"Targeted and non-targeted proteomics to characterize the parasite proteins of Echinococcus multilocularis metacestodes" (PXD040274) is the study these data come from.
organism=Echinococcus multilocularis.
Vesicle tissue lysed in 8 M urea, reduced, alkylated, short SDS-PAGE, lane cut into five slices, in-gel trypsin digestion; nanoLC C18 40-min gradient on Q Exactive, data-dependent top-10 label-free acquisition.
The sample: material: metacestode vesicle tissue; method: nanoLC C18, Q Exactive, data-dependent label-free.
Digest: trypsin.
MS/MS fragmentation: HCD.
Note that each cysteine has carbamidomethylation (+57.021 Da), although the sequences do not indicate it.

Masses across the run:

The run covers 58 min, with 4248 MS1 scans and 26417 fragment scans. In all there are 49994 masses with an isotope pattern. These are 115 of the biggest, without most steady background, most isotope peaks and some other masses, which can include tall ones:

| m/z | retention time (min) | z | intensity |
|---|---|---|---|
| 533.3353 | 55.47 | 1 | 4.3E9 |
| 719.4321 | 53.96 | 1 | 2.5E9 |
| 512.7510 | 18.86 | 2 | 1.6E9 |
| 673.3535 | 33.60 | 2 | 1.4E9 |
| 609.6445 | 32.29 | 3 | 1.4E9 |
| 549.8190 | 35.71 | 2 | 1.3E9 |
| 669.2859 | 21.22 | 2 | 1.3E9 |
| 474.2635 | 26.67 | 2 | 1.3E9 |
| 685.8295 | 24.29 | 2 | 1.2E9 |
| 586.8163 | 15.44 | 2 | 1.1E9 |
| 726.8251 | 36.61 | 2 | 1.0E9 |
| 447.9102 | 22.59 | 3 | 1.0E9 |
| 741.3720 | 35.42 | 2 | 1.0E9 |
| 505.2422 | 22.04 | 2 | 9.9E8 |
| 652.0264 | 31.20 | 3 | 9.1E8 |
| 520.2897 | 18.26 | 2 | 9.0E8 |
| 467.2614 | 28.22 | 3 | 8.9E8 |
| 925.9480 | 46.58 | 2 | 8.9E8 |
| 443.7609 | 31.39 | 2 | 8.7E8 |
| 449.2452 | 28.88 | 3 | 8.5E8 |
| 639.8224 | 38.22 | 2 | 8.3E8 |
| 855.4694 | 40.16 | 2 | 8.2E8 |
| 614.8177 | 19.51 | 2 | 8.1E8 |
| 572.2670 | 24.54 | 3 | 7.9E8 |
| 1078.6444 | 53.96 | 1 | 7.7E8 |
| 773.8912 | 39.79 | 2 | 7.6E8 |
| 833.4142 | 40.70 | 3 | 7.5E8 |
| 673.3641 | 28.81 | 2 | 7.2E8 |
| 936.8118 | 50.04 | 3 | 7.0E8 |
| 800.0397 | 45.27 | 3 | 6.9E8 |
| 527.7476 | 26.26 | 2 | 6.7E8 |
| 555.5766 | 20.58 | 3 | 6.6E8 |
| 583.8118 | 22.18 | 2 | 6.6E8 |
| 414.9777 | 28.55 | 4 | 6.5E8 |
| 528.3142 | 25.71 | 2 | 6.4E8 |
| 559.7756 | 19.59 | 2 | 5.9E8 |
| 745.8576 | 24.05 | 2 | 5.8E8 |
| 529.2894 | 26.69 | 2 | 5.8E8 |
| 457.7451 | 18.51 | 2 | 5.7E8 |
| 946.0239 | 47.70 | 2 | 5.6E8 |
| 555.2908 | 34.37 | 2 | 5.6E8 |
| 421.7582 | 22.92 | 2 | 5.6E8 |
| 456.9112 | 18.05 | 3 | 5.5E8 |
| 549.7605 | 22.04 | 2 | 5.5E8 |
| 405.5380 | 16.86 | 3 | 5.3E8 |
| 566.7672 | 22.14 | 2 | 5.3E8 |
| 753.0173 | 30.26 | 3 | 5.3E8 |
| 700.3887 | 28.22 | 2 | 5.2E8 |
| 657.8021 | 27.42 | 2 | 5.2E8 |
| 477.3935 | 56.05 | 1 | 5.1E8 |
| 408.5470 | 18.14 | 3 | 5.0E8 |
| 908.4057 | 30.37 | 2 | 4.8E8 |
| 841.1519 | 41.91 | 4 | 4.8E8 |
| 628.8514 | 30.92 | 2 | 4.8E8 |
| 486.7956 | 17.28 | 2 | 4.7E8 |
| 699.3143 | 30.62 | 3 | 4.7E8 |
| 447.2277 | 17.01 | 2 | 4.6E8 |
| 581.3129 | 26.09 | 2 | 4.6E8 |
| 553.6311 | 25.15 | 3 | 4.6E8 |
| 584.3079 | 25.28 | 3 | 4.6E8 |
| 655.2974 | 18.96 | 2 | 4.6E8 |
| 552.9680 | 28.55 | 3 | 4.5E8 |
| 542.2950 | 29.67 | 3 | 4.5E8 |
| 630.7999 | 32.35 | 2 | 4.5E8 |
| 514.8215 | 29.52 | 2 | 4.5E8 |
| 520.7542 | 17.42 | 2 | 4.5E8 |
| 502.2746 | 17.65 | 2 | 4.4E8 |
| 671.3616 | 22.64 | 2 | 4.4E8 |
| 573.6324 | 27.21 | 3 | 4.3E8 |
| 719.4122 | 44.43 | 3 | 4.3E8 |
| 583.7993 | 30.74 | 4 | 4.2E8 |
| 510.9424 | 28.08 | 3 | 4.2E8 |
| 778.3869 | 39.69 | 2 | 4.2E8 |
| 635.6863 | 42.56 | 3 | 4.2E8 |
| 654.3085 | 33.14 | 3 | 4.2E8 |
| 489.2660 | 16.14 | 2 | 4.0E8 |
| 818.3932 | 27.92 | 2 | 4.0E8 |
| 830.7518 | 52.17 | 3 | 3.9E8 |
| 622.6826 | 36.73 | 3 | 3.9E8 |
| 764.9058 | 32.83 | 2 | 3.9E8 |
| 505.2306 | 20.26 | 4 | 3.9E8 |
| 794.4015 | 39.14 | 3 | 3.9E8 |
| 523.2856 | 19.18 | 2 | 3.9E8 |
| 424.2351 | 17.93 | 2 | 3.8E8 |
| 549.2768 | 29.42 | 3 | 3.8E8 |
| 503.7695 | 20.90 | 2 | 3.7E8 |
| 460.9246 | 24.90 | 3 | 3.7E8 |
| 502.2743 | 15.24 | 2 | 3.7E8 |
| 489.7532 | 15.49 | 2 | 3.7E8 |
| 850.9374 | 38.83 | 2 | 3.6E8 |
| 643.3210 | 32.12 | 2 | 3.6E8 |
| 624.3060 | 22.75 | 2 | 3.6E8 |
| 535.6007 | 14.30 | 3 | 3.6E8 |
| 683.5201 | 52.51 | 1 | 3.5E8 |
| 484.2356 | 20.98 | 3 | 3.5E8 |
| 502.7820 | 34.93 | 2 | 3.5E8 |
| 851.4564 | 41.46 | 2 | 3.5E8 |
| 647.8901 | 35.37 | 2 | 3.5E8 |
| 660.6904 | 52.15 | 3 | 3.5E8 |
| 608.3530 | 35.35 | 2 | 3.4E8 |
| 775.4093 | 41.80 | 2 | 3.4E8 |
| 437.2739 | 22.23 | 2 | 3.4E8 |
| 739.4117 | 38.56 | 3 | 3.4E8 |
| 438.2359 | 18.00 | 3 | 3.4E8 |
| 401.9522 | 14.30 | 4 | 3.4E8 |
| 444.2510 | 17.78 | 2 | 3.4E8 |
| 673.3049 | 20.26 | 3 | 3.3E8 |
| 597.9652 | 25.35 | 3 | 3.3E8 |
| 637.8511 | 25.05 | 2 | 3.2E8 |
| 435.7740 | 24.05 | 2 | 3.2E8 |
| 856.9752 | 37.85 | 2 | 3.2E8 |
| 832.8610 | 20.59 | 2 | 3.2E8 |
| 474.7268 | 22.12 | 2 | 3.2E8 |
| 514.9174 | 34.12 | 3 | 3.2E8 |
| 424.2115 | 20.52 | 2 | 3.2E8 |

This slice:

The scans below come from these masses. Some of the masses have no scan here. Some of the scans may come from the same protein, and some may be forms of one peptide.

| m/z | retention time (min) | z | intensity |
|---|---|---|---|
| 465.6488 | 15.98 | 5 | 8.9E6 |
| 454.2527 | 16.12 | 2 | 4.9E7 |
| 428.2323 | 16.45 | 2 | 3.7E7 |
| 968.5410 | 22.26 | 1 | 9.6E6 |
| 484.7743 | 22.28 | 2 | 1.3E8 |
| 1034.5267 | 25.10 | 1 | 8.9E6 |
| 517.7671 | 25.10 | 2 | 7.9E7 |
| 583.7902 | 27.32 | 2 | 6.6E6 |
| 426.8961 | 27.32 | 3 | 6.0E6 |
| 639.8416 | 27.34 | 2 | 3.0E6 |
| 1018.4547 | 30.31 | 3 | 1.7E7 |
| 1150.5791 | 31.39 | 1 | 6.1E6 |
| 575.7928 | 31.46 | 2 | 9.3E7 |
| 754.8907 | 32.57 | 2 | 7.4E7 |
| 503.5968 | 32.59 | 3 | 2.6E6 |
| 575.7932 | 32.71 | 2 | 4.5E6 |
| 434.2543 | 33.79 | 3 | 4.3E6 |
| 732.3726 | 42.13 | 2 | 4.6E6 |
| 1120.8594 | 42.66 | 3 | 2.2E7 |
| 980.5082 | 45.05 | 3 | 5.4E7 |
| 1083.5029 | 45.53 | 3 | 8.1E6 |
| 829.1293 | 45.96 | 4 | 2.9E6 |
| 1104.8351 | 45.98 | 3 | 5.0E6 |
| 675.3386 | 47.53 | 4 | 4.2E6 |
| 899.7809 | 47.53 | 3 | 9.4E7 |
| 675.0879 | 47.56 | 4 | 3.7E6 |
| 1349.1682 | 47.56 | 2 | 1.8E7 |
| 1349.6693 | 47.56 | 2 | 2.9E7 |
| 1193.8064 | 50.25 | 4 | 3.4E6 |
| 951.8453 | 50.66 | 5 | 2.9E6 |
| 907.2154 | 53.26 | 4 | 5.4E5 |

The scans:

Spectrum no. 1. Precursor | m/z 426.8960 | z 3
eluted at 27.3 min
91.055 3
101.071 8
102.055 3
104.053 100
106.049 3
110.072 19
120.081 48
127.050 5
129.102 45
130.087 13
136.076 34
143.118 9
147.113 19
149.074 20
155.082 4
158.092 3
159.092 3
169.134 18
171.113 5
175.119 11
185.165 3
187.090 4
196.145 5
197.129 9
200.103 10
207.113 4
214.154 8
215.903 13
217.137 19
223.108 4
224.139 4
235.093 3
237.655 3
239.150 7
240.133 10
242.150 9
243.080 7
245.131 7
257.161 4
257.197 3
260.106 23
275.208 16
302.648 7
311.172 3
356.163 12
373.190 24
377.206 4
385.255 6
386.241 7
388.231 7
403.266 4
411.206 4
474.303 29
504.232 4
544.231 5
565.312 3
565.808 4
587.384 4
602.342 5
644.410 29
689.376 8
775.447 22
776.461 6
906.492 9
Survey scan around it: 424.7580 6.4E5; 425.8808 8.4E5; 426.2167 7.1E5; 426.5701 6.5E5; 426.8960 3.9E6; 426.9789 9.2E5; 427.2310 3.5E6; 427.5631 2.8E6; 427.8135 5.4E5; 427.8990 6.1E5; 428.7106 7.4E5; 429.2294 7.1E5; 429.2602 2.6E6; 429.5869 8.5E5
Top candidate: MQLMMGIAQKK
ID confidence: firm
Could also be: -
Source protein: Calpain (EmuJ_000719700, A0A068YBR8)
Peak labels:
101.07 imm Q
104.05 imm M
129.10 y1-H2O
130.09 y1-NH3
143.12 GI-CO internal
147.11 y1
171.11 GI internal
200.10 AQ internal
214.15 QL-CO internal
217.14 LM-CO internal
237.66 y4++
242.15 QL internal
243.08 b2-NH3
245.13 LM internal
257.16 QK internal
257.20 y2-H2O
260.11 b2
275.21 y2
356.16 b3-NH3
373.19 b3
385.26 y3-H2O
386.24 y3-NH3
388.23 y7++
403.27 y3
474.30 y4
504.23 b4
565.81 y10-NH3++
587.38 y5
644.41 y6
775.45 y7
906.49 y8

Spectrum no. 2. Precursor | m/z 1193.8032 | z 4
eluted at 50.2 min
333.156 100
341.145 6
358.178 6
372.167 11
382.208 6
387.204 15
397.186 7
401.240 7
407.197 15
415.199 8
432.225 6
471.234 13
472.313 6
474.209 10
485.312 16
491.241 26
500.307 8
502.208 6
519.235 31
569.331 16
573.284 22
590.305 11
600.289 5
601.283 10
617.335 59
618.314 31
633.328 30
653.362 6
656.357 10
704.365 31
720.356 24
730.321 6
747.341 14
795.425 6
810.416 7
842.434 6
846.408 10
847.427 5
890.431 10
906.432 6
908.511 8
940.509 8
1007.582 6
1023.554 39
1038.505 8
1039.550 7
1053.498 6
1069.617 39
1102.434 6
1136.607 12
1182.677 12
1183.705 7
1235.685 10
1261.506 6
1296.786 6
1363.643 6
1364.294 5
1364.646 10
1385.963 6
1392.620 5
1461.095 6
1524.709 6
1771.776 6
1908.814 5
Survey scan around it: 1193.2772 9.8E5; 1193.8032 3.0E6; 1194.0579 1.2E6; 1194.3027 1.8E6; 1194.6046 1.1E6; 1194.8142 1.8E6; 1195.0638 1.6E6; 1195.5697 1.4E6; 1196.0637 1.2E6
Top candidate: FGQWVEVLVDDRLPVVAGTNEMIFM[+15.9949]HSDECNEFWSPLMEK at M+1
ID confidence: speculative
Could also be: FGQWVEVLVDDRLPVVAGTNEMIFM[+15.9949]HSDECN[+0.9840]EFWSPLMEK, speculative; FGQWVEVLVDDRLPVVAGTN[+0.9840]EMIFM[+15.9949]HSDECNEFWSPLMEK, speculative; FGQWVEVLVDDRLPVVAGTNEMIFMHSDECN[+0.9840]EFWSPLM[+15.9949]EK, speculative
Source protein: Calpain (EmuJ_000719700, A0A068YBR8), if the peptide is right
Peak labels (best match):
333.16 b3
372.17 GQW internal
397.19 WVE-H2O internal
407.20 y3
415.20 WVE internal
471.23 GQWV internal
491.24 a4
502.21 b4-NH3
519.24 b4
590.31 a5
600.29 b5-H2O
601.28 b5-NH3
617.34 y5
618.31 b5
704.37 y6
730.32 b6-NH3
747.34 b6
846.41 b7
890.43 y7
1908.81 y15

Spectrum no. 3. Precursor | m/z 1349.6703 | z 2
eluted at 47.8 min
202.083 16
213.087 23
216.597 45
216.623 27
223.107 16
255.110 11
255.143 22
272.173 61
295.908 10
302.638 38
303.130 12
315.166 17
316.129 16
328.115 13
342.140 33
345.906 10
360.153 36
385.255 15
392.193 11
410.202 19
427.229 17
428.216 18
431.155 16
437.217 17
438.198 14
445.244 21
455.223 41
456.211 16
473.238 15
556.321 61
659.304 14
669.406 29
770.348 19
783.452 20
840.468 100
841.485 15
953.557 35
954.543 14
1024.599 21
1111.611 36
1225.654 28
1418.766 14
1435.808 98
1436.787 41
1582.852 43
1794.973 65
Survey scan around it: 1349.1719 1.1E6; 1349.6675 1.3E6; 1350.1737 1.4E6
Top candidate: GTNSLWEDPDFPLNSAIGNIGNLPR at M+1
ID confidence: firm
Could also be: -
Source protein: Calpain (EmuJ_000719700, A0A068YBR8)
Peak labels:
202.08 NS internal
213.09 DP internal
255.11 b3-H2O
255.14 y2-NH3
272.17 y2
303.13 TNS internal
315.17 NSL internal
316.13 WE internal
328.12 DPD internal
342.14 b4-H2O
360.15 b4
385.26 y3
431.16 WED internal
445.24 a5
455.22 b5-H2O
456.21 b5-NH3
473.24 b5
556.32 y5
659.30 b6
669.41 y6
770.35 b7-H2O
783.45 y7
840.47 y8
953.56 y9
1024.60 y10
1111.61 y11
1225.65 y12
1418.77 y14-NH3
1435.81 y14
1582.85 y15
1794.97 y17

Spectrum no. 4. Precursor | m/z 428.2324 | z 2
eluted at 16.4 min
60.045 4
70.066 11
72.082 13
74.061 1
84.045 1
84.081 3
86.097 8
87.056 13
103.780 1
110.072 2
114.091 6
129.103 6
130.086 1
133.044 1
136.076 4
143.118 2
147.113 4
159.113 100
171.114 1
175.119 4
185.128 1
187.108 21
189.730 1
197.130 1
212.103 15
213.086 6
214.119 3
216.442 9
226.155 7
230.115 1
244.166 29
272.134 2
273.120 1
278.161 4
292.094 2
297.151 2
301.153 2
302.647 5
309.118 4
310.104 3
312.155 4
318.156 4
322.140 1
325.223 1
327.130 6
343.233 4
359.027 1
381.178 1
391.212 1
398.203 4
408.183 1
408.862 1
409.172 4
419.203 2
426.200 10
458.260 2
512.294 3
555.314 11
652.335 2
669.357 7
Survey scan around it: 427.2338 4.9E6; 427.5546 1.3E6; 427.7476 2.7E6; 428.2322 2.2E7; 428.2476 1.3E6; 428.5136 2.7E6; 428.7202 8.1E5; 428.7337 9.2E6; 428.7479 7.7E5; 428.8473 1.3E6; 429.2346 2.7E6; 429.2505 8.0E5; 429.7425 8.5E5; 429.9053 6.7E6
Top candidate: SVNPDVPK
ID confidence: firm
Could also be: -
Source protein: Calpain (EmuJ_000719700, A0A068YBR8)
Peak labels:
60.05 a1
70.07 imm P
72.08 imm V
84.08 imm K-NH3
87.06 imm N
129.10 y1-H2O
130.09 y1-NH3
147.11 y1
159.11 a2
187.11 b2
197.13 VP internal
212.10 NP internal
213.09 PD internal
214.12 VN internal
226.16 y2-H2O
244.17 y2
278.16 y5++
301.15 b3
312.16 PDV internal
325.22 y3-H2O
327.13 NPD internal
343.23 y3
381.18 b4-NH3
398.20 b4
426.20 VNPD internal
458.26 y4
555.31 y5
652.34 y6-NH3
669.36 y6

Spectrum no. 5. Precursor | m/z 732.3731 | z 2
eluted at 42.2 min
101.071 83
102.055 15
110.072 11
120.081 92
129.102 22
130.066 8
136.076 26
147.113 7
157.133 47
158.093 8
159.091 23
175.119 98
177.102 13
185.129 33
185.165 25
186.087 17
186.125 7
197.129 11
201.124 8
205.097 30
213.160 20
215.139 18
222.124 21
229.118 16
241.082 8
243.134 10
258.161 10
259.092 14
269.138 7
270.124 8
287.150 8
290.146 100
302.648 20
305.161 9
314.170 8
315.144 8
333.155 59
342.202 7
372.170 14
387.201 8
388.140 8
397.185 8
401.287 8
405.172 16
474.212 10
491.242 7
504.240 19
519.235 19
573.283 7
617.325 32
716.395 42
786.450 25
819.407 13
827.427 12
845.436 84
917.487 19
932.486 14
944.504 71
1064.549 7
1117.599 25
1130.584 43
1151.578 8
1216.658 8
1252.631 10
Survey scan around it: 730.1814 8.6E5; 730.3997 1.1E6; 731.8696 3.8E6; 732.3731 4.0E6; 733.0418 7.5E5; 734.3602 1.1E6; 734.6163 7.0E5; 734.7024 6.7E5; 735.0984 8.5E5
Top candidate: FGQWVEVLVDDR at M+1
ID confidence: firm
Could also be: -
Source protein: Calpain (EmuJ_000719700, A0A068YBR8)
Peak labels:
101.07 imm Q
102.06 imm E
120.08 imm F
158.09 y1-NH3
159.09 imm W
175.12 y1
177.10 a2
185.17 VL-CO internal
186.09 GQ internal
201.12 VE-CO internal
205.10 b2
213.16 VL internal
229.12 VE internal
290.15 y2
305.16 a3
315.14 b3-H2O
333.16 b3
342.20 EVL internal
405.17 y3
491.24 a4
504.24 y4
519.24 b4
617.33 y5
716.40 y6
827.43 y7-H2O
845.44 y7
944.50 y8
1130.58 y9

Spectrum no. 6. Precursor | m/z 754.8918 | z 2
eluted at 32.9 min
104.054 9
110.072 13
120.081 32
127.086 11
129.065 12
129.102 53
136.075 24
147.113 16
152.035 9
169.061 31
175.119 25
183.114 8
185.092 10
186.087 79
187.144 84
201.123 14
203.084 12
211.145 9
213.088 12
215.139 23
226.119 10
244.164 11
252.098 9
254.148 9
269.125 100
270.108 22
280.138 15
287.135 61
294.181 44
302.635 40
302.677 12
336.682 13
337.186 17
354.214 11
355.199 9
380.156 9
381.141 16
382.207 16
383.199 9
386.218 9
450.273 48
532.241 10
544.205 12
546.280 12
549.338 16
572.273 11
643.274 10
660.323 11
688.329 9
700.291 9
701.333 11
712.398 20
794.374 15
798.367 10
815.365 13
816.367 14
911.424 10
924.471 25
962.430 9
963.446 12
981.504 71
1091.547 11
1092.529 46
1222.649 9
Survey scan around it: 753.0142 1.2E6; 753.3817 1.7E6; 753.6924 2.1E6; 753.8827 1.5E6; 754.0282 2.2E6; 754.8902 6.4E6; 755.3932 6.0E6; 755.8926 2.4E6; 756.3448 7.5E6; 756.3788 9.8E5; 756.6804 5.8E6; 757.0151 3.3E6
Top candidate: GQTIQGPDYVGVFK
ID confidence: firm
Could also be: -
Source protein: Calpain (EmuJ_000719700, A0A068YBR8)
Peak labels:
120.08 imm F
129.10 y1-H2O
136.08 imm Y
147.11 y1
169.06 b2-NH3
185.09 PD-CO internal
186.09 b2
187.14 TI-CO internal
213.09 PD internal
215.14 TI internal
269.13 b3-H2O
270.11 b3-NH3
287.14 b3
294.18 y2
382.21 b4-H2O
450.27 y4
532.24 PDYVG internal
546.28 y10-H2O++
549.34 y5
712.40 y6
981.50 y9
1091.55 y10-H2O
1092.53 y10-NH3
1222.65 y11

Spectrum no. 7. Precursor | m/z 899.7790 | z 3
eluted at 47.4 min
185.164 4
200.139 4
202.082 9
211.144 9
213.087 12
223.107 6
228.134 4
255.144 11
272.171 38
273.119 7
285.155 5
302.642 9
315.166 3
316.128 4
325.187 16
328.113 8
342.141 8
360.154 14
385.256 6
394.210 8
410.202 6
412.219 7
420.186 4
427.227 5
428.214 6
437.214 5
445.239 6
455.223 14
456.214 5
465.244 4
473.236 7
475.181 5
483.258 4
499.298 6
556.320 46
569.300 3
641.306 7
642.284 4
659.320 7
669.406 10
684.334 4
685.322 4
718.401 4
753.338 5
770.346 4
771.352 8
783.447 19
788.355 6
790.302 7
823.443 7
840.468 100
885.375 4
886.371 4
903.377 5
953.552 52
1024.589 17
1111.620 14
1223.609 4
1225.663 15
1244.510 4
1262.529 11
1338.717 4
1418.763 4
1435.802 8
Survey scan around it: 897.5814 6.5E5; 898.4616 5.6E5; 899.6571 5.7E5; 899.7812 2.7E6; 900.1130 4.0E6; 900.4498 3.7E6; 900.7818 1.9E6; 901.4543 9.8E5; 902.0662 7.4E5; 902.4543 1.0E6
Top candidate: GTNSLWEDPDFPLNSAIGNIGNLPR
ID confidence: firm
Could also be: -
Source protein: Calpain (EmuJ_000719700, A0A068YBR8)
Peak labels:
200.14 LN-CO internal
202.08 NS internal
211.14 PL internal
213.09 DP internal
228.13 LN internal
255.14 y2-NH3
272.17 y2
273.12 b3
285.16 IGN internal
315.17 NSL internal
316.13 WE internal
325.19 PLN internal
328.11 DPD internal
342.14 b4-H2O
360.15 b4
385.26 y3
412.22 PLNS internal
445.24 a5
455.22 b5-H2O
473.24 b5
475.18 DPDF internal
483.26 PLNSA internal
499.30 y4
556.32 y5
641.31 b6-H2O
642.28 b6-NH3
659.32 b6
669.41 y6
684.33 PDFPLN internal
718.40 y14++
770.35 b7-H2O
783.45 y7
788.36 b7
823.44 y8-NH3
840.47 y8
885.38 b8-H2O
903.38 b8
953.55 y9
1024.59 y10
1111.62 y11
1225.66 y12
1244.51 b11-H2O
1262.53 b11
1418.76 y14-NH3
1435.80 y14

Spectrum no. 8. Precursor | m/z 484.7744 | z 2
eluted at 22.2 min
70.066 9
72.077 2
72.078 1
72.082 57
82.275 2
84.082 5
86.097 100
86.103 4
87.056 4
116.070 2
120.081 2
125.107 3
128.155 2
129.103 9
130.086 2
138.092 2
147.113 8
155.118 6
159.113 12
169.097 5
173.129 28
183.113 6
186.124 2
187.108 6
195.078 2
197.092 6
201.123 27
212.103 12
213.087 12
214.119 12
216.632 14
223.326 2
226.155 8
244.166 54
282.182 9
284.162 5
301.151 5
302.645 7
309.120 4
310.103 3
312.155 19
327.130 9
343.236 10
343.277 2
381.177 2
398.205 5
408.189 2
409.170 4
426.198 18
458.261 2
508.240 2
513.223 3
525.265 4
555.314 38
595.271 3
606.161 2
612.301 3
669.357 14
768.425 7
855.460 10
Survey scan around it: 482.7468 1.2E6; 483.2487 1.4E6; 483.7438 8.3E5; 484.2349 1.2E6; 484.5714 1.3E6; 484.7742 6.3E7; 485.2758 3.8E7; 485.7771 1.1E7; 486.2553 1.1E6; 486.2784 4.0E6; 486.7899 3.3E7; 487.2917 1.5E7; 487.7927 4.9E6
Relative to scan 4, the neutral mass is about 113.08 Da heavier. Shared peaks include that scan's y1, y2, y3, y4, y5 and y6.
Top candidate: LSVNPDVPK
ID confidence: firm
Could also be: -
Source protein: Calpain (EmuJ_000719700, A0A068YBR8)
Peak labels:
70.07 imm P
72.08 imm V
84.08 imm K-NH3
86.10 imm L/I
87.06 imm N
129.10 y1-H2O
130.09 y1-NH3
147.11 y1
159.11 SV-CO internal
169.10 SV-H2O internal
173.13 a2
183.11 b2-H2O
186.12 VN-CO internal
187.11 SV internal
201.12 b2
212.10 NP internal
213.09 PD internal
214.12 VN internal
226.16 y2-H2O
244.17 y2
282.18 b3-H2O
301.15 SVN internal
312.16 PDV internal
327.13 NPD internal
343.24 y3
398.21 SVNP internal
426.20 VNPD internal
458.26 y4
555.31 y5
669.36 y6
768.43 y7
855.46 y8

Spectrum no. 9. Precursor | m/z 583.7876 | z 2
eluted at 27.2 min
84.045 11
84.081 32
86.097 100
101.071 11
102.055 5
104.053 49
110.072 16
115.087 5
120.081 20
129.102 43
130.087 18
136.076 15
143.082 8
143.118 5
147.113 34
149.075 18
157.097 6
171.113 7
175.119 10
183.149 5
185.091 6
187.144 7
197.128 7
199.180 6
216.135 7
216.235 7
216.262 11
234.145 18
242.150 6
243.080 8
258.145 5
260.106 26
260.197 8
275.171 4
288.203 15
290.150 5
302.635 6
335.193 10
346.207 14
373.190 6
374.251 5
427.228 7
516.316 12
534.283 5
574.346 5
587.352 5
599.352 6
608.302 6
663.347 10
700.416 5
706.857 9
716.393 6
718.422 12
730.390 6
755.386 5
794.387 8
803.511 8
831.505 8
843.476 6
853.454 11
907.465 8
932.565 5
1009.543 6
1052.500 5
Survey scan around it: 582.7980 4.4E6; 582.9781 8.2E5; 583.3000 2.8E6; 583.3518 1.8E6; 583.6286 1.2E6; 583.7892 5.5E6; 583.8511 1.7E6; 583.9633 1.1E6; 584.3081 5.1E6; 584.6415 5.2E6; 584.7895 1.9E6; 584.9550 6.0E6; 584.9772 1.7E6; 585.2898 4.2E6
Relative to scan 1, this peptide measures about 112.11 Da lighter. Shared peaks include scan 1's b2, b3 and y1. Moved by the same mass: scan 1's y7 to 663.35 (y6 here), y8 to 794.39 (y7 here).
Top candidate: MQLMM[+15.9949]GIAQK
ID confidence: good
Could also be: MQLM[+15.9949]MGIAQK, speculative
The fragments leave the site open.
Source protein: Calpain (EmuJ_000719700, A0A068YBR8)
Peak labels (best match):
84.05 imm Q-NH3
84.08 imm K-NH3
86.10 imm L/I
101.07 imm Q
104.05 imm M
129.10 y1-H2O
130.09 y1-NH3
147.11 y1
243.08 b2-NH3
258.15 y2-NH3
260.11 b2
275.17 y2
346.21 y3
373.19 b3
516.32 y5
599.35 y6-CH4SO
663.35 y6
730.39 y7-CH4SO
794.39 y7
843.48 y8-CH4SO
907.47 y8
Likely co-fragmented peptide: AAVPSGASTGVHEAVELR, charge 3, m/z 584.31; its peaks: b2 143.08, y1 175.12, b3 242.15, y2 288.20, y5 587.35, y6 716.39, y7 853.45, y9 1009.54

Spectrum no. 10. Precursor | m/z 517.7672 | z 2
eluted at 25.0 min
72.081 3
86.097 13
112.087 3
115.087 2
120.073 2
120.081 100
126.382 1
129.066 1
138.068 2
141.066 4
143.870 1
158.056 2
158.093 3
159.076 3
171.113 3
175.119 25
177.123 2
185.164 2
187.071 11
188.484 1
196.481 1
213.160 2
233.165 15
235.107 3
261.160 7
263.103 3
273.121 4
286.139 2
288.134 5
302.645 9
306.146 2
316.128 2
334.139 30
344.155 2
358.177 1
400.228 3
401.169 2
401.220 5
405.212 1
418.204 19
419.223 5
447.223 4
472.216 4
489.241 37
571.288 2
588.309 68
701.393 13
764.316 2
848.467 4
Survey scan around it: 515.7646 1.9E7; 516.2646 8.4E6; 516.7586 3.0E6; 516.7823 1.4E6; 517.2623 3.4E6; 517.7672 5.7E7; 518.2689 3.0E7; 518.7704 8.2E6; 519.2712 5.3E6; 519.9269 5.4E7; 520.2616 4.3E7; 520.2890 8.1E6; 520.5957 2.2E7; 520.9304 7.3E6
Top candidate: ADFIVAGADR
ID confidence: firm
Could also be: -
Source protein: Calpain (EmuJ_000719700, A0A068YBR8)
Peak labels:
72.08 imm V
86.10 imm L/I
112.09 imm R-NH3
120.08 imm F
129.07 AG internal
158.09 y1-NH3
159.08 a2
171.11 VA internal
175.12 y1
185.16 IV-CO internal
187.07 b2
213.16 IV internal
233.17 FI-CO internal
235.11 DF-CO internal
261.16 FI internal
263.10 DF internal
273.12 y2-NH3
306.15 a3
316.13 b3-H2O
334.14 b3
344.16 y3-NH3
418.20 y4
447.22 b4
472.22 y5-NH3
489.24 y5
571.29 y6-NH3
588.31 y6
701.39 y7
848.47 y8

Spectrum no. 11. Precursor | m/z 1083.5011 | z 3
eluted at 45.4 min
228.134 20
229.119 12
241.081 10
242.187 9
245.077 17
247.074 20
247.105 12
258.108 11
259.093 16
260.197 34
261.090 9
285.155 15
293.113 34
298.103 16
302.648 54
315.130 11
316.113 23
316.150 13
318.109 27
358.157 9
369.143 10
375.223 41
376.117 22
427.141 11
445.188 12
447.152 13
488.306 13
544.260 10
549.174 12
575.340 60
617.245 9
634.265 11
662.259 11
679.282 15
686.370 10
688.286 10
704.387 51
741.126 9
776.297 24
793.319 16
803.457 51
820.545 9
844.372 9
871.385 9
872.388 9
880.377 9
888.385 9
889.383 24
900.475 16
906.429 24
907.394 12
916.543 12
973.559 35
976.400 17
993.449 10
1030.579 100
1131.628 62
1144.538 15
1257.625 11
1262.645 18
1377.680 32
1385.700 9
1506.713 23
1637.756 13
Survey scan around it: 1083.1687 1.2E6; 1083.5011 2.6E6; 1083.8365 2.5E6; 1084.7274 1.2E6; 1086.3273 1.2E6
Top candidate: LNGCYANLSGGTQGEAM[+15.9949]EDMTGGLVESLDLK at M+2
ID confidence: good
Could also be: -
Source protein: Calpain (EmuJ_000719700, A0A068YBR8)
Peak labels:
228.13 b2
229.12 VE internal
242.19 y2-H2O
245.08 ED internal
247.07 DM internal
258.11 GEA internal
260.20 y2
285.16 b3
315.13 QGE internal
316.15 VES internal
375.22 y3
376.12 EDM internal
445.19 b4
488.31 y4
575.34 y5
662.26 b6-NH3
679.28 b6
686.37 y6-H2O
704.39 y6
776.30 b7-NH3
793.32 b7
803.46 y7
889.38 b8-NH3
906.43 b8
916.54 y8
973.56 y9
993.45 b9
1030.58 y10
1131.63 y11
1262.65 y12
1377.68 y13
1506.71 y14

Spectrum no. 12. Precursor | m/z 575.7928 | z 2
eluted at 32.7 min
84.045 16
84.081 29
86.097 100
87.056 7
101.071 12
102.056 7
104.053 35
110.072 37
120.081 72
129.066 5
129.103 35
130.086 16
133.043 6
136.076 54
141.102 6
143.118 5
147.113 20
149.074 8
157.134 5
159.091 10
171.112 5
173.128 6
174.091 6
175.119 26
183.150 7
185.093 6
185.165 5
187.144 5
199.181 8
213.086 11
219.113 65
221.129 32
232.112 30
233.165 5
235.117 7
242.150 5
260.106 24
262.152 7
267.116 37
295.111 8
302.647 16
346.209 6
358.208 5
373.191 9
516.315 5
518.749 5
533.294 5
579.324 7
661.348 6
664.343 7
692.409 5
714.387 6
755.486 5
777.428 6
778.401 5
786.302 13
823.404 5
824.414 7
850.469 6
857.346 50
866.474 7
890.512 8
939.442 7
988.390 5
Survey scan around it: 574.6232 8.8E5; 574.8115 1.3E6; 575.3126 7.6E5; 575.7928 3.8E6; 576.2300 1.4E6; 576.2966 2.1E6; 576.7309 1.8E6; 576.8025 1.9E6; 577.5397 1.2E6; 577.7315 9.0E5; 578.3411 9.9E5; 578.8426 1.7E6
Relative to scan 9, this peptide measures about 15.99 Da lighter. Recurring here: scan 9's b2, b3, y1, y3 and y5. Moved by the same mass: scan 9's y7 to 778.40.
Top candidate: MQLMMGIAQK
ID confidence: firm
Could also be: -
Source protein: Calpain (EmuJ_000719700, A0A068YBR8)
Peak labels:
84.05 imm Q-NH3
84.08 imm K-NH3
86.10 imm L/I
101.07 imm Q
104.05 imm M
129.10 y1-H2O
130.09 y1-NH3
147.11 y1
232.11 a2
242.15 GIA internal
260.11 b2
346.21 y3
373.19 b3
516.32 y5
778.40 y7

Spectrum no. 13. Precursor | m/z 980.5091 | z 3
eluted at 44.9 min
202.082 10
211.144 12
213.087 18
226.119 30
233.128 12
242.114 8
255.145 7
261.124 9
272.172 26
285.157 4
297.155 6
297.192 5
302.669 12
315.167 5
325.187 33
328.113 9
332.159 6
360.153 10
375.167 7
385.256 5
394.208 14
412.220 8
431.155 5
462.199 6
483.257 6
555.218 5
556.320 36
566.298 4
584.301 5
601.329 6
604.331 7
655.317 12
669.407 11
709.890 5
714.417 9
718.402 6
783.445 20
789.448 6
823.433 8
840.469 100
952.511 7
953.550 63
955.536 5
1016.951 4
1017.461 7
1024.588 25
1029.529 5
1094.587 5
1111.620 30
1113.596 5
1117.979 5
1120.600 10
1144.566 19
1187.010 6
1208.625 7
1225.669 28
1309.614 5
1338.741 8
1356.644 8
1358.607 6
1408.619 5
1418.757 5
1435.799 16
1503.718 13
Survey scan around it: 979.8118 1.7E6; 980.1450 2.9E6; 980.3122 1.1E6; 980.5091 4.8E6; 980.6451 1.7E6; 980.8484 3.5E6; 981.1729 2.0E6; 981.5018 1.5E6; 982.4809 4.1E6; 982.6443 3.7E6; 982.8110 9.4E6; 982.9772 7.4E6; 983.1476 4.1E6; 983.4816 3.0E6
Top candidate: LKGTNSLWEDPDFPLNSAIGNIGNLPR at M+1
ID confidence: firm
Could also be: -
Source protein: Calpain (EmuJ_000719700, A0A068YBR8)
Peak labels:
202.08 NS internal
211.14 PL internal
213.09 DP internal
255.15 y2-NH3
272.17 y2
285.16 IGN internal
297.16 NSL-H2O internal
315.17 NSL internal
325.19 PLN internal
328.11 DPD internal
360.15 PDF internal
385.26 y3
412.22 y8-NH3++
431.16 WED internal
483.26 PLNSA internal
556.32 y5
584.30 b6-NH3
601.33 b6
604.33 y12-H2O++
669.41 y6
709.89 y14-NH3++
714.42 b7
718.40 y14++
783.45 y7
823.43 y8-NH3
840.47 y8
953.55 y9
1024.59 y10
1029.53 b9
1094.59 y11-NH3
1111.62 y11
1144.57 b10
1208.63 y12-NH3
1225.67 y12
1338.74 y13
1356.64 b12
1418.76 y14-NH3
1435.80 y14
1503.72 b13

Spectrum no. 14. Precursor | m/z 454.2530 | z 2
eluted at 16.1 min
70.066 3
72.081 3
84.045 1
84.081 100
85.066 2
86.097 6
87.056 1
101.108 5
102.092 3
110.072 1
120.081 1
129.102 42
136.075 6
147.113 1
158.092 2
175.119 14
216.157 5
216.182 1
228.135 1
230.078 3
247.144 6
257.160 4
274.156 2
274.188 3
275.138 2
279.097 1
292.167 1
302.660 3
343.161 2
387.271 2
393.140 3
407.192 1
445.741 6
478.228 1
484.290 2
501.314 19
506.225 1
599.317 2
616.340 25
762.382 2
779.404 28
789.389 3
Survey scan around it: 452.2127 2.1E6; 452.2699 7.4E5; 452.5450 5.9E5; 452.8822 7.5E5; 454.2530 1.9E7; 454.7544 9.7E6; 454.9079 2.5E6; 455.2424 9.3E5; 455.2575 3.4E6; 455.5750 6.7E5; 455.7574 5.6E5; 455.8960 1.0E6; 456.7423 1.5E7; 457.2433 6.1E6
Top candidate: KYDNIVR
ID confidence: firm
Could also be: -
Source protein: Calpain (EmuJ_000719700, A0A068YBR8)
Peak labels:
72.08 imm V
84.08 imm K-NH3
86.10 imm L/I
87.06 imm N
101.11 a1
136.08 imm Y
158.09 y1-NH3
175.12 y1
228.14 NI internal
230.08 DN internal
257.16 y2-NH3
274.16 b2-H2O
274.19 y2
275.14 b2-NH3
279.10 YD internal
292.17 b2
343.16 DNI internal
387.27 y3
393.14 YDN internal
407.19 b3
445.74 prec-NH3++
484.29 y4-NH3
501.31 y4
506.23 YDNI internal
599.32 y5-NH3
616.34 y5
762.38 y6-NH3
779.40 y6

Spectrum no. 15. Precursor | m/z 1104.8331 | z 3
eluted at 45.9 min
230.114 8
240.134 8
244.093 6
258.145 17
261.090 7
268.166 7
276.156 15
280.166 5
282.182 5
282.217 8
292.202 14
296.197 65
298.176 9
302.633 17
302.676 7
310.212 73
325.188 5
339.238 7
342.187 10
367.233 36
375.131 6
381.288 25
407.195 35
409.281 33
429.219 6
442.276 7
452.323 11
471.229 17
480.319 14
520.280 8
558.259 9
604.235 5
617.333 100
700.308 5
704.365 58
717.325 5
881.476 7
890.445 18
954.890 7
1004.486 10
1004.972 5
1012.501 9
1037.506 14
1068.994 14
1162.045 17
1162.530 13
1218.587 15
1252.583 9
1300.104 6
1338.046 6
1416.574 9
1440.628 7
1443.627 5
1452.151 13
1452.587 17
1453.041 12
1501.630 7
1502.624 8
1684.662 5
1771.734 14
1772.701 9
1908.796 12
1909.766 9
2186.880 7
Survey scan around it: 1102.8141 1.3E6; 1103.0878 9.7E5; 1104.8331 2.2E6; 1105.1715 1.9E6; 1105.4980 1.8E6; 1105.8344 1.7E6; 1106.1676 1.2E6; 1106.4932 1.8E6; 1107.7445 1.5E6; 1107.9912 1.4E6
Top candidate: LPVVAGTNEMIFMHSDECNEFWSPLMEK at M+1
ID confidence: good
Could also be: -
Source protein: Calpain (EmuJ_000719700, A0A068YBR8)
Peak labels:
230.11 AGT internal
244.09 NE internal
258.15 y2-H2O
261.09 EM internal
276.16 y2
280.17 SPL-H2O internal
282.22 a3
292.20 b3-H2O
296.20 PVV internal
298.18 SPL internal
310.21 b3
342.19 PLM internal
367.23 PVVA internal
375.13 NEM internal
381.29 a4
407.20 y3
409.28 b4
429.22 SPLM internal
452.32 a5
471.23 PLME internal
480.32 b5
520.28 y4
617.33 y5
704.37 y6
881.48 b9
890.45 y7
954.89 y15++
1012.50 b10
1037.51 y8
1416.57 y23++
1440.63 y11
1501.63 y25++
1771.73 y14
1908.80 y15
2186.88 y17

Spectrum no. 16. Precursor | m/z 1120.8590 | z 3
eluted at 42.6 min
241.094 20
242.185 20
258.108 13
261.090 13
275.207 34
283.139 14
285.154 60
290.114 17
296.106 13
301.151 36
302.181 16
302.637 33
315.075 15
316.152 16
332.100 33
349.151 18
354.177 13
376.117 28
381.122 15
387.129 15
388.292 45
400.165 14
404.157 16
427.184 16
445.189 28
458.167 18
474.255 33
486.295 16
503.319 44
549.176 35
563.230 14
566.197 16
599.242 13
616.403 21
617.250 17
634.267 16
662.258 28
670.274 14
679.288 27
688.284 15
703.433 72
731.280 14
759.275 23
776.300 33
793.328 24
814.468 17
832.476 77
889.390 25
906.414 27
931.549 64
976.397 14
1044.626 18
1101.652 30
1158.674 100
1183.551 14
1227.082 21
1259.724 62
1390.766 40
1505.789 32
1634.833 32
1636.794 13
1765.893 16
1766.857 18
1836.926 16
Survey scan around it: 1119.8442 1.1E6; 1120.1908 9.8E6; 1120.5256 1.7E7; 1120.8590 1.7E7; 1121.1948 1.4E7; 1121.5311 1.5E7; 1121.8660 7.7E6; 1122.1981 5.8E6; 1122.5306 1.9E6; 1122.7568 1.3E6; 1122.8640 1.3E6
Top candidate: LNGCYANLSGGTQGEAMEDMTGGLVESLDLKK at M+2
ID confidence: firm
Could also be: -
Source protein: Calpain (EmuJ_000719700, A0A068YBR8)
Peak labels:
242.19 LK internal
258.11 GEA internal
261.09 ME internal
275.21 y2
285.15 b3
316.15 VES internal
332.10 NGC internal
349.15 YAN internal
376.12 MED internal
381.12 GCY internal
388.29 y3
445.19 b4
486.30 y4-NH3
503.32 y4
616.40 y5
662.26 b6-NH3
679.29 b6
703.43 y6
776.30 b7-NH3
793.33 b7
814.47 y7-H2O
832.48 y7
889.39 b8-NH3
906.41 b8
931.55 y8
1044.63 y9
1101.65 y10
1158.67 y11
1183.55 y23++
1227.08 y24++
1259.72 y12
1390.77 y13
1505.79 y14
1634.83 y15
1765.89 y16
1836.93 y17

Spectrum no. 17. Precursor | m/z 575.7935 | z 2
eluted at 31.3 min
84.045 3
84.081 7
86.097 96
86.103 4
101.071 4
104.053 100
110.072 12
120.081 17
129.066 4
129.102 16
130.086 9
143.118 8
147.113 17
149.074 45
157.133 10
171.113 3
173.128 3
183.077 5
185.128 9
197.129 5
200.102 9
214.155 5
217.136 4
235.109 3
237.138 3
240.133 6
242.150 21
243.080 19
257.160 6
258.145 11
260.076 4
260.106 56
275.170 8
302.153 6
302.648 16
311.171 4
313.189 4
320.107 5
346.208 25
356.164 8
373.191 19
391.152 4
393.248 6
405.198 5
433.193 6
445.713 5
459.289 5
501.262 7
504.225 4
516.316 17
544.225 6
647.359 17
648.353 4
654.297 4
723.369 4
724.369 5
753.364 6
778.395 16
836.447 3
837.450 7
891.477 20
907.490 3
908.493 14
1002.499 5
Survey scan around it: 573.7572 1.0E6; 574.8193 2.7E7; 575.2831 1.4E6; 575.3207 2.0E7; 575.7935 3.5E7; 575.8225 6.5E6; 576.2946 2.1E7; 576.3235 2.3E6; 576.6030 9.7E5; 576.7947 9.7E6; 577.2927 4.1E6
Same precursor as scan 12. Recurring here: that scan's b2, b3, y1, y3, y5 and y7.
Top candidate: MQLMMGIAQK
ID confidence: firm
Could also be: -
Source protein: Calpain (EmuJ_000719700, A0A068YBR8)
Peak labels:
84.05 imm Q-NH3
84.08 imm K-NH3
86.10 imm L/I
101.07 imm Q
104.05 imm M
129.10 y1-H2O
130.09 y1-NH3
143.12 GI-CO internal
147.11 y1
157.13 IA-CO internal
171.11 GI internal
185.13 IA internal
200.10 AQ internal
243.08 b2-NH3
257.16 y2-H2O
258.15 y2-NH3
260.11 b2
275.17 y2
302.15 MGI internal
346.21 y3
356.16 b3-NH3
373.19 b3
433.19 LMMG internal
459.29 y4
504.23 b4
516.32 y5
647.36 y6
778.40 y7
891.48 y8
Likely co-fragmented peptide: AGIALNDTFVK, charge 2, m/z 574.82; its peaks: b2 129.07, b3 242.15, b4 313.19, y3 393.25, y6 723.37, y7 836.45, y8 907.49

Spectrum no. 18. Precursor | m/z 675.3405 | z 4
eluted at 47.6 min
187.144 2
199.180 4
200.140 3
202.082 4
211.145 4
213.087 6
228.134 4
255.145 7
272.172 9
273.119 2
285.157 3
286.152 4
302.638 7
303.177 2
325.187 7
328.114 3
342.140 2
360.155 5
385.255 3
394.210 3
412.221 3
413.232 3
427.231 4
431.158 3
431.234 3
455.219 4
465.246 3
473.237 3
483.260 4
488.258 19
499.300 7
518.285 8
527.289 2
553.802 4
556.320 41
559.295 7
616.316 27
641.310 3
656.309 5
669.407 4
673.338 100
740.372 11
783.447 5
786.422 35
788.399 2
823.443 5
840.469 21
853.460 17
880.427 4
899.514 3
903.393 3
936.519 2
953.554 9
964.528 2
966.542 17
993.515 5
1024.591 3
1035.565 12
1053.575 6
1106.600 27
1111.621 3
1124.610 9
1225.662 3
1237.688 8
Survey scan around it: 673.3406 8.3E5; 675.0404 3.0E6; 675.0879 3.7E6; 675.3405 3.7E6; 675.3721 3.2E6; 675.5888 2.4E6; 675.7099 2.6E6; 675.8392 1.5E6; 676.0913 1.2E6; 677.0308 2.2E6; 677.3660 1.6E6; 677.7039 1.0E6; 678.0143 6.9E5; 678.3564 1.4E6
Top candidate: GTNSLWEDPDFPLNSAIGNIGNLPR at M+1
ID confidence: firm
Could also be: -
Source protein: Calpain (EmuJ_000719700, A0A068YBR8)
Peak labels:
255.15 y2-NH3
272.17 y2
273.12 b3
285.16 IGN internal
325.19 PLN internal
328.11 DPD internal
342.14 b4-H2O
360.16 b4
385.26 y3
412.22 y8-NH3++
431.16 WED internal
473.24 b5
499.30 y4
556.32 y5
641.31 b6-H2O
669.41 y6
783.45 y7
823.44 y8-NH3
840.47 y8
903.39 b8
936.52 y9-NH3
953.55 y9
1024.59 y10
1111.62 y11
1225.66 y12

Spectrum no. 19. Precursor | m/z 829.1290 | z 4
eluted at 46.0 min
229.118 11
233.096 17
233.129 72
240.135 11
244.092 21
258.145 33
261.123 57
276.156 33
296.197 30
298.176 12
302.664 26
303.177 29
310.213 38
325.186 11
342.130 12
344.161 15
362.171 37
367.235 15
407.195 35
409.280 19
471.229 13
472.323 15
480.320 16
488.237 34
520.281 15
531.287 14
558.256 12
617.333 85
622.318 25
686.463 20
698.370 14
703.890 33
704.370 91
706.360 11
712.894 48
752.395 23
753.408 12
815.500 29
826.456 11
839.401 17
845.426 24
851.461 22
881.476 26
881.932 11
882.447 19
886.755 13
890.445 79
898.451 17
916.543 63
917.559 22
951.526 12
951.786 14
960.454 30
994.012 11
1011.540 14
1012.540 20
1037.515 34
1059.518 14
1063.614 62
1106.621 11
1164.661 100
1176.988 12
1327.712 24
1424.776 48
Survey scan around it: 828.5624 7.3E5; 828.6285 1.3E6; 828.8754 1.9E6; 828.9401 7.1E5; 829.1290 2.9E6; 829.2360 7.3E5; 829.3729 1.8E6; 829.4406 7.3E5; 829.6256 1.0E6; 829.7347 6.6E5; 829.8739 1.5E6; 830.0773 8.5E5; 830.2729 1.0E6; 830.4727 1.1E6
Top candidate: LPVVAGTNEMIFMHSDECNEFWSPLMEK at M+2
ID confidence: good
Could also be: -
Source protein: Calpain (EmuJ_000719700, A0A068YBR8)
Peak labels:
258.15 y2-H2O
276.16 y2
296.20 PVV internal
298.18 SPL internal
310.21 b3
367.24 PVVA internal
407.20 y3
409.28 b4
471.23 PLME internal
480.32 b5
520.28 y4
617.33 y5
704.37 y6
881.48 b9
890.45 y7
1037.52 y8

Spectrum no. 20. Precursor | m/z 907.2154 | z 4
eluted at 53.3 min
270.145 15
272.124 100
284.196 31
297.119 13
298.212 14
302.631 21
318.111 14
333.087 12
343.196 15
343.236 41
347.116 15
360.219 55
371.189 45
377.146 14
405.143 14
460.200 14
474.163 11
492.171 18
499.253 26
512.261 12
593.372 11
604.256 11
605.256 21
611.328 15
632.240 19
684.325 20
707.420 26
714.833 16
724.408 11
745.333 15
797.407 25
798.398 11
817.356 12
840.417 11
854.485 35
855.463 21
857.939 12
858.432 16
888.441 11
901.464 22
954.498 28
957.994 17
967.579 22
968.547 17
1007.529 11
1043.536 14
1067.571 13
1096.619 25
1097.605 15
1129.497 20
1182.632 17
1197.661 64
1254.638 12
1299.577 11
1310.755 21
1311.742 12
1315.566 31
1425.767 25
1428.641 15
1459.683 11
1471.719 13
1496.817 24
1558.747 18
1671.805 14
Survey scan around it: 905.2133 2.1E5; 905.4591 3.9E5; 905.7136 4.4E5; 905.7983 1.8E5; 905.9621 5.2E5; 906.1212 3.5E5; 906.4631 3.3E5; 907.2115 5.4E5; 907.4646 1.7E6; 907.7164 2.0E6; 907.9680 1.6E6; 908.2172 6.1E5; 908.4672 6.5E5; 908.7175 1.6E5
Top candidate: GDVVQGQLGDCWLLAVISSMADITELFNHIVPK
ID confidence: firm
Could also be: -
Source protein: Calpain (EmuJ_000719700, A0A068YBR8)
Peak labels:
272.12 b3
284.20 LAV internal
298.21 LLA internal
318.11 MAD internal
333.09 GDC internal
343.20 a4
343.24 y3
347.12 CW internal
371.19 b4
377.15 SSMA internal
405.14 SMAD internal
460.20 CWL internal
499.25 b5
512.26 LFNH internal
593.37 y5
684.33 b7
707.42 y6
797.41 b8
854.49 y7
857.94 y15++
901.46 y16++
957.99 y17++
967.58 y8
1007.53 y18++
1096.62 y9
1129.50 b11
1197.66 y10
1310.76 y11
1315.57 b12
1425.77 y12
1428.64 b13
1496.82 y13

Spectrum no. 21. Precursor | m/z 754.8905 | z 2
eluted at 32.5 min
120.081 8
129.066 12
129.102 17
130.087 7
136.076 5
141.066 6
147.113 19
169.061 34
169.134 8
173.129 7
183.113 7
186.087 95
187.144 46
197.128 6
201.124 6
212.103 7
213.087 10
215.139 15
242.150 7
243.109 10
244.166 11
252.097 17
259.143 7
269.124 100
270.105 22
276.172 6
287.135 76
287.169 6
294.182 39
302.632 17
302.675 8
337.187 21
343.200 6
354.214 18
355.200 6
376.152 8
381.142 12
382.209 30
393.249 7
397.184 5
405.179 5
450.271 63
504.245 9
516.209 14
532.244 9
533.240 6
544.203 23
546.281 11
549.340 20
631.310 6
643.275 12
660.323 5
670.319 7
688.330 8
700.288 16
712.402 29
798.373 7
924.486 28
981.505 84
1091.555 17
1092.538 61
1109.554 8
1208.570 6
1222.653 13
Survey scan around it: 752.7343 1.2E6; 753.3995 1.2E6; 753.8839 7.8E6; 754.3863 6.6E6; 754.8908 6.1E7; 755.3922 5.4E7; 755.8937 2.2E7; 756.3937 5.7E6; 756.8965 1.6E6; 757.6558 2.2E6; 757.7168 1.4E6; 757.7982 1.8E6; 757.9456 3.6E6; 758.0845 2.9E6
The same precursor as scan 6 and at about the same time. Shared peaks include that scan's b3, y1, y2, y4, y5, y6, y9 and y11.
Top candidate: GQTIQGPDYVGVFK
ID confidence: firm
Could also be: -
Source protein: Calpain (EmuJ_000719700, A0A068YBR8)
Peak labels:
120.08 imm F
129.10 y1-H2O
130.09 y1-NH3
136.08 imm Y
147.11 y1
169.06 b2-NH3
186.09 b2
187.14 TI-CO internal
197.13 TI-H2O internal
213.09 PD internal
215.14 TI internal
242.15 IQ internal
259.14 a3
269.12 b3-H2O
270.11 b3-NH3
276.17 y2-H2O
287.14 b3
294.18 y2
343.20 QTI internal
376.15 PDY internal
382.21 b4-H2O
393.25 y3
450.27 y4
532.24 PDYVG internal
546.28 y10-H2O++
549.34 y5
631.31 PDYVGV internal
712.40 y6
924.49 y8
981.51 y9
1091.56 y10-H2O
1092.54 y10-NH3
1109.55 y10
1222.65 y11

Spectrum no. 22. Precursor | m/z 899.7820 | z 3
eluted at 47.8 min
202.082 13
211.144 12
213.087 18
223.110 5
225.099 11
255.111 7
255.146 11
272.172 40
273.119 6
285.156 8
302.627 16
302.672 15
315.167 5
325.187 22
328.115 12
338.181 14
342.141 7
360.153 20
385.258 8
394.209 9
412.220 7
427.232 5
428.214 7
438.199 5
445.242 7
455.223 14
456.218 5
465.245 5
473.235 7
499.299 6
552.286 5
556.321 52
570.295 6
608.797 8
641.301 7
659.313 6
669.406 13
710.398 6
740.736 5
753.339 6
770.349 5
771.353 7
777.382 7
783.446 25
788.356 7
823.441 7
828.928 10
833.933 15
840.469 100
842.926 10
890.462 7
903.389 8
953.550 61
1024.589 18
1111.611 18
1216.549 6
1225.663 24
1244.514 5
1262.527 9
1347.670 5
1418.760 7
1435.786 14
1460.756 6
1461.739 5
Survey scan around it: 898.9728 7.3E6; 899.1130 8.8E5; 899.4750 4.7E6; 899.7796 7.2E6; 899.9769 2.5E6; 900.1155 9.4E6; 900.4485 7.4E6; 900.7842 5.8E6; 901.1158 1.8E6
Same precursor as scan 7 and at about the same time. Shared peaks include that scan's y6, y7, y8, y9, y10, y11, y12 and y14.
Top candidate: GTNSLWEDPDFPLNSAIGNIGNLPR
ID confidence: firm
Could also be: -
Source protein: Calpain (EmuJ_000719700, A0A068YBR8)
Peak labels:
202.08 NS internal
211.14 PL internal
213.09 DP internal
255.11 b3-H2O
255.15 y2-NH3
272.17 y2
273.12 b3
285.16 IGN internal
315.17 NSL internal
325.19 PLN internal
328.12 DPD internal
342.14 b4-H2O
360.15 b4
385.26 y3
412.22 y8-NH3++
445.24 a5
455.22 b5-H2O
473.24 b5
499.30 y4
556.32 y5
570.30 PDFPL internal
641.30 b6-H2O
659.31 b6
669.41 y6
770.35 b7-H2O
783.45 y7
788.36 b7
823.44 y8-NH3
840.47 y8
903.39 b8
953.55 y9
1024.59 y10
1111.61 y11
1225.66 y12
1244.51 b11-H2O
1262.53 b11
1418.76 y14-NH3
1435.79 y14

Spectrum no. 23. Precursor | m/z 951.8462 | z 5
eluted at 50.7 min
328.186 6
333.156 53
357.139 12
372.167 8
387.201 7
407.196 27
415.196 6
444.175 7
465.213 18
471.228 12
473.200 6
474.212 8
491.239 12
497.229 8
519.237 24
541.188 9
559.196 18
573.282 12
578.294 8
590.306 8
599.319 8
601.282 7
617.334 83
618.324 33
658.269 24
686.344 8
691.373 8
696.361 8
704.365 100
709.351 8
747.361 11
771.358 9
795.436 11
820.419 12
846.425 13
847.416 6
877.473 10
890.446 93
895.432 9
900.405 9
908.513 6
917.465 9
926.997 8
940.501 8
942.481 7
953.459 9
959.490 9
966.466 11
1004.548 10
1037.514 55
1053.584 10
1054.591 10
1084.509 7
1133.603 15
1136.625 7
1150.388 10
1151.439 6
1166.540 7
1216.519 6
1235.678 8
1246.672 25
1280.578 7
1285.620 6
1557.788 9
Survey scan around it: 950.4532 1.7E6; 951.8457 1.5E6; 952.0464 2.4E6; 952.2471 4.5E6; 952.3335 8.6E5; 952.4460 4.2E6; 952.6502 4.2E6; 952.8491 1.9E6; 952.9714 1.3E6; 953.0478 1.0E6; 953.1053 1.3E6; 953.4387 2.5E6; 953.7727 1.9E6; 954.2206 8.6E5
Top candidate: FGQWVEVLVDDRLPVVAGTNEMIFMHSDECNEFWSPLMEK
ID confidence: good
Could also be: -
Source protein: Calpain (EmuJ_000719700, A0A068YBR8)
Peak labels:
328.19 VEV internal
333.16 b3
372.17 GQW internal
407.20 y3
415.20 WVE internal
471.23 PLME internal
491.24 a4
519.24 b4
599.32 y5-H2O
601.28 b5-NH3
617.33 y5
686.34 y6-H2O
704.37 y6
846.43 b7
877.47 b15++
890.45 y7
927.00 b16++
942.48 b8-NH3
959.49 b8
1037.51 y8
1166.54 y9
1280.58 y10
1557.79 b13

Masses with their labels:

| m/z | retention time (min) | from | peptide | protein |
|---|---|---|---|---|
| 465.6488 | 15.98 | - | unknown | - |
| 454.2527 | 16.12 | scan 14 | KYDNIVR | Calpain (A0A068YBR8) |
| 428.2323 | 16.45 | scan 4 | SVNPDVPK | Calpain (A0A068YBR8) |
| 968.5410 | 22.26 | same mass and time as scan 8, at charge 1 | LSVNPDVPK | Calpain (A0A068YBR8) |
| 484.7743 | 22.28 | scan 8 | LSVNPDVPK | Calpain (A0A068YBR8) |
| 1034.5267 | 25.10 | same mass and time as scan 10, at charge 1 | ADFIVAGADR | Calpain (A0A068YBR8) |
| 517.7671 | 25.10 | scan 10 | ADFIVAGADR | Calpain (A0A068YBR8) |
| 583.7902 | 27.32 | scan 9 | MQLMM[+15.9949]GIAQK (site uncertain) | Calpain (A0A068YBR8) |
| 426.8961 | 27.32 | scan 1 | MQLMMGIAQKK | Calpain (A0A068YBR8) |
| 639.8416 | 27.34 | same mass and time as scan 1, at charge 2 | MQLMMGIAQKK | Calpain (A0A068YBR8) |
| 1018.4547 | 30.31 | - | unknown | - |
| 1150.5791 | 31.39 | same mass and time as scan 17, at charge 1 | MQLMMGIAQK | Calpain (A0A068YBR8) |
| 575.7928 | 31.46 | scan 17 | MQLMMGIAQK | Calpain (A0A068YBR8) |
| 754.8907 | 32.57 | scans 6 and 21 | GQTIQGPDYVGVFK | Calpain (A0A068YBR8) |
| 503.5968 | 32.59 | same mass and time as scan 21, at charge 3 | GQTIQGPDYVGVFK | Calpain (A0A068YBR8) |
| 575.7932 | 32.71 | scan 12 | MQLMMGIAQK | Calpain (A0A068YBR8) |
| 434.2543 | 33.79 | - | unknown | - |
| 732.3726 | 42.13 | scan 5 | FGQWVEVLVDDR at M+1 | Calpain (A0A068YBR8) |
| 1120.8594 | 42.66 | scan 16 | LNGCYANLSGGTQGEAMEDMTGGLVESLDLKK at M+2 | Calpain (A0A068YBR8) |
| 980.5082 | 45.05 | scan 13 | LKGTNSLWEDPDFPLNSAIGNIGNLPR at M+1 | Calpain (A0A068YBR8) |
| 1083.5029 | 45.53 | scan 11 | LNGCYANLSGGTQGEAM[+15.9949]EDMTGGLVESLDLK at M+2 | Calpain (A0A068YBR8) |
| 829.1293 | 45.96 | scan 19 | LPVVAGTNEMIFMHSDECNEFWSPLMEK at M+2 | Calpain (A0A068YBR8) |
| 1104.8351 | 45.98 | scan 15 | LPVVAGTNEMIFMHSDECNEFWSPLMEK at M+1 | Calpain (A0A068YBR8) |
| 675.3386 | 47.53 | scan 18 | GTNSLWEDPDFPLNSAIGNIGNLPR at M+1 | Calpain (A0A068YBR8) |
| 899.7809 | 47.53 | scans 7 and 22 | GTNSLWEDPDFPLNSAIGNIGNLPR | Calpain (A0A068YBR8) |
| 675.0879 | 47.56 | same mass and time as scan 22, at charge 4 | GTNSLWEDPDFPLNSAIGNIGNLPR | Calpain (A0A068YBR8) |
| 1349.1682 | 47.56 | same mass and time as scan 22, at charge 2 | GTNSLWEDPDFPLNSAIGNIGNLPR | Calpain (A0A068YBR8) |
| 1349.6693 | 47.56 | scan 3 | GTNSLWEDPDFPLNSAIGNIGNLPR at M+1 | Calpain (A0A068YBR8) |
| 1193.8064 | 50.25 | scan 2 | FGQWVEVLVDDRLPVVAGTNEMIFM[+15.9949]HSDECNEFWSPLMEK at M+1 (only a guess) | Calpain (A0A068YBR8), if the peptide is right |
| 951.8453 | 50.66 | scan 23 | FGQWVEVLVDDRLPVVAGTNEMIFMHSDECNEFWSPLMEK | Calpain (A0A068YBR8) |
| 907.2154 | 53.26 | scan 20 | GDVVQGQLGDCWLLAVISSMADITELFNHIVPK | Calpain (A0A068YBR8) |

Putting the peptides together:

- Scans 1, 3, 4, 5, 6, 7, 8, 9, 10, 11, 12, 13, 14, 15, 16, 17, 18, 19, 20, 21, 22 and 23: 15 peptides of Calpain (EmuJ_000719700, A0A068YBR8). These scans cover residues 55-63, 73-89, 91-117, 130-186, 192-231 and 236-267 of its 754 residues. Scan 2 may belong here too.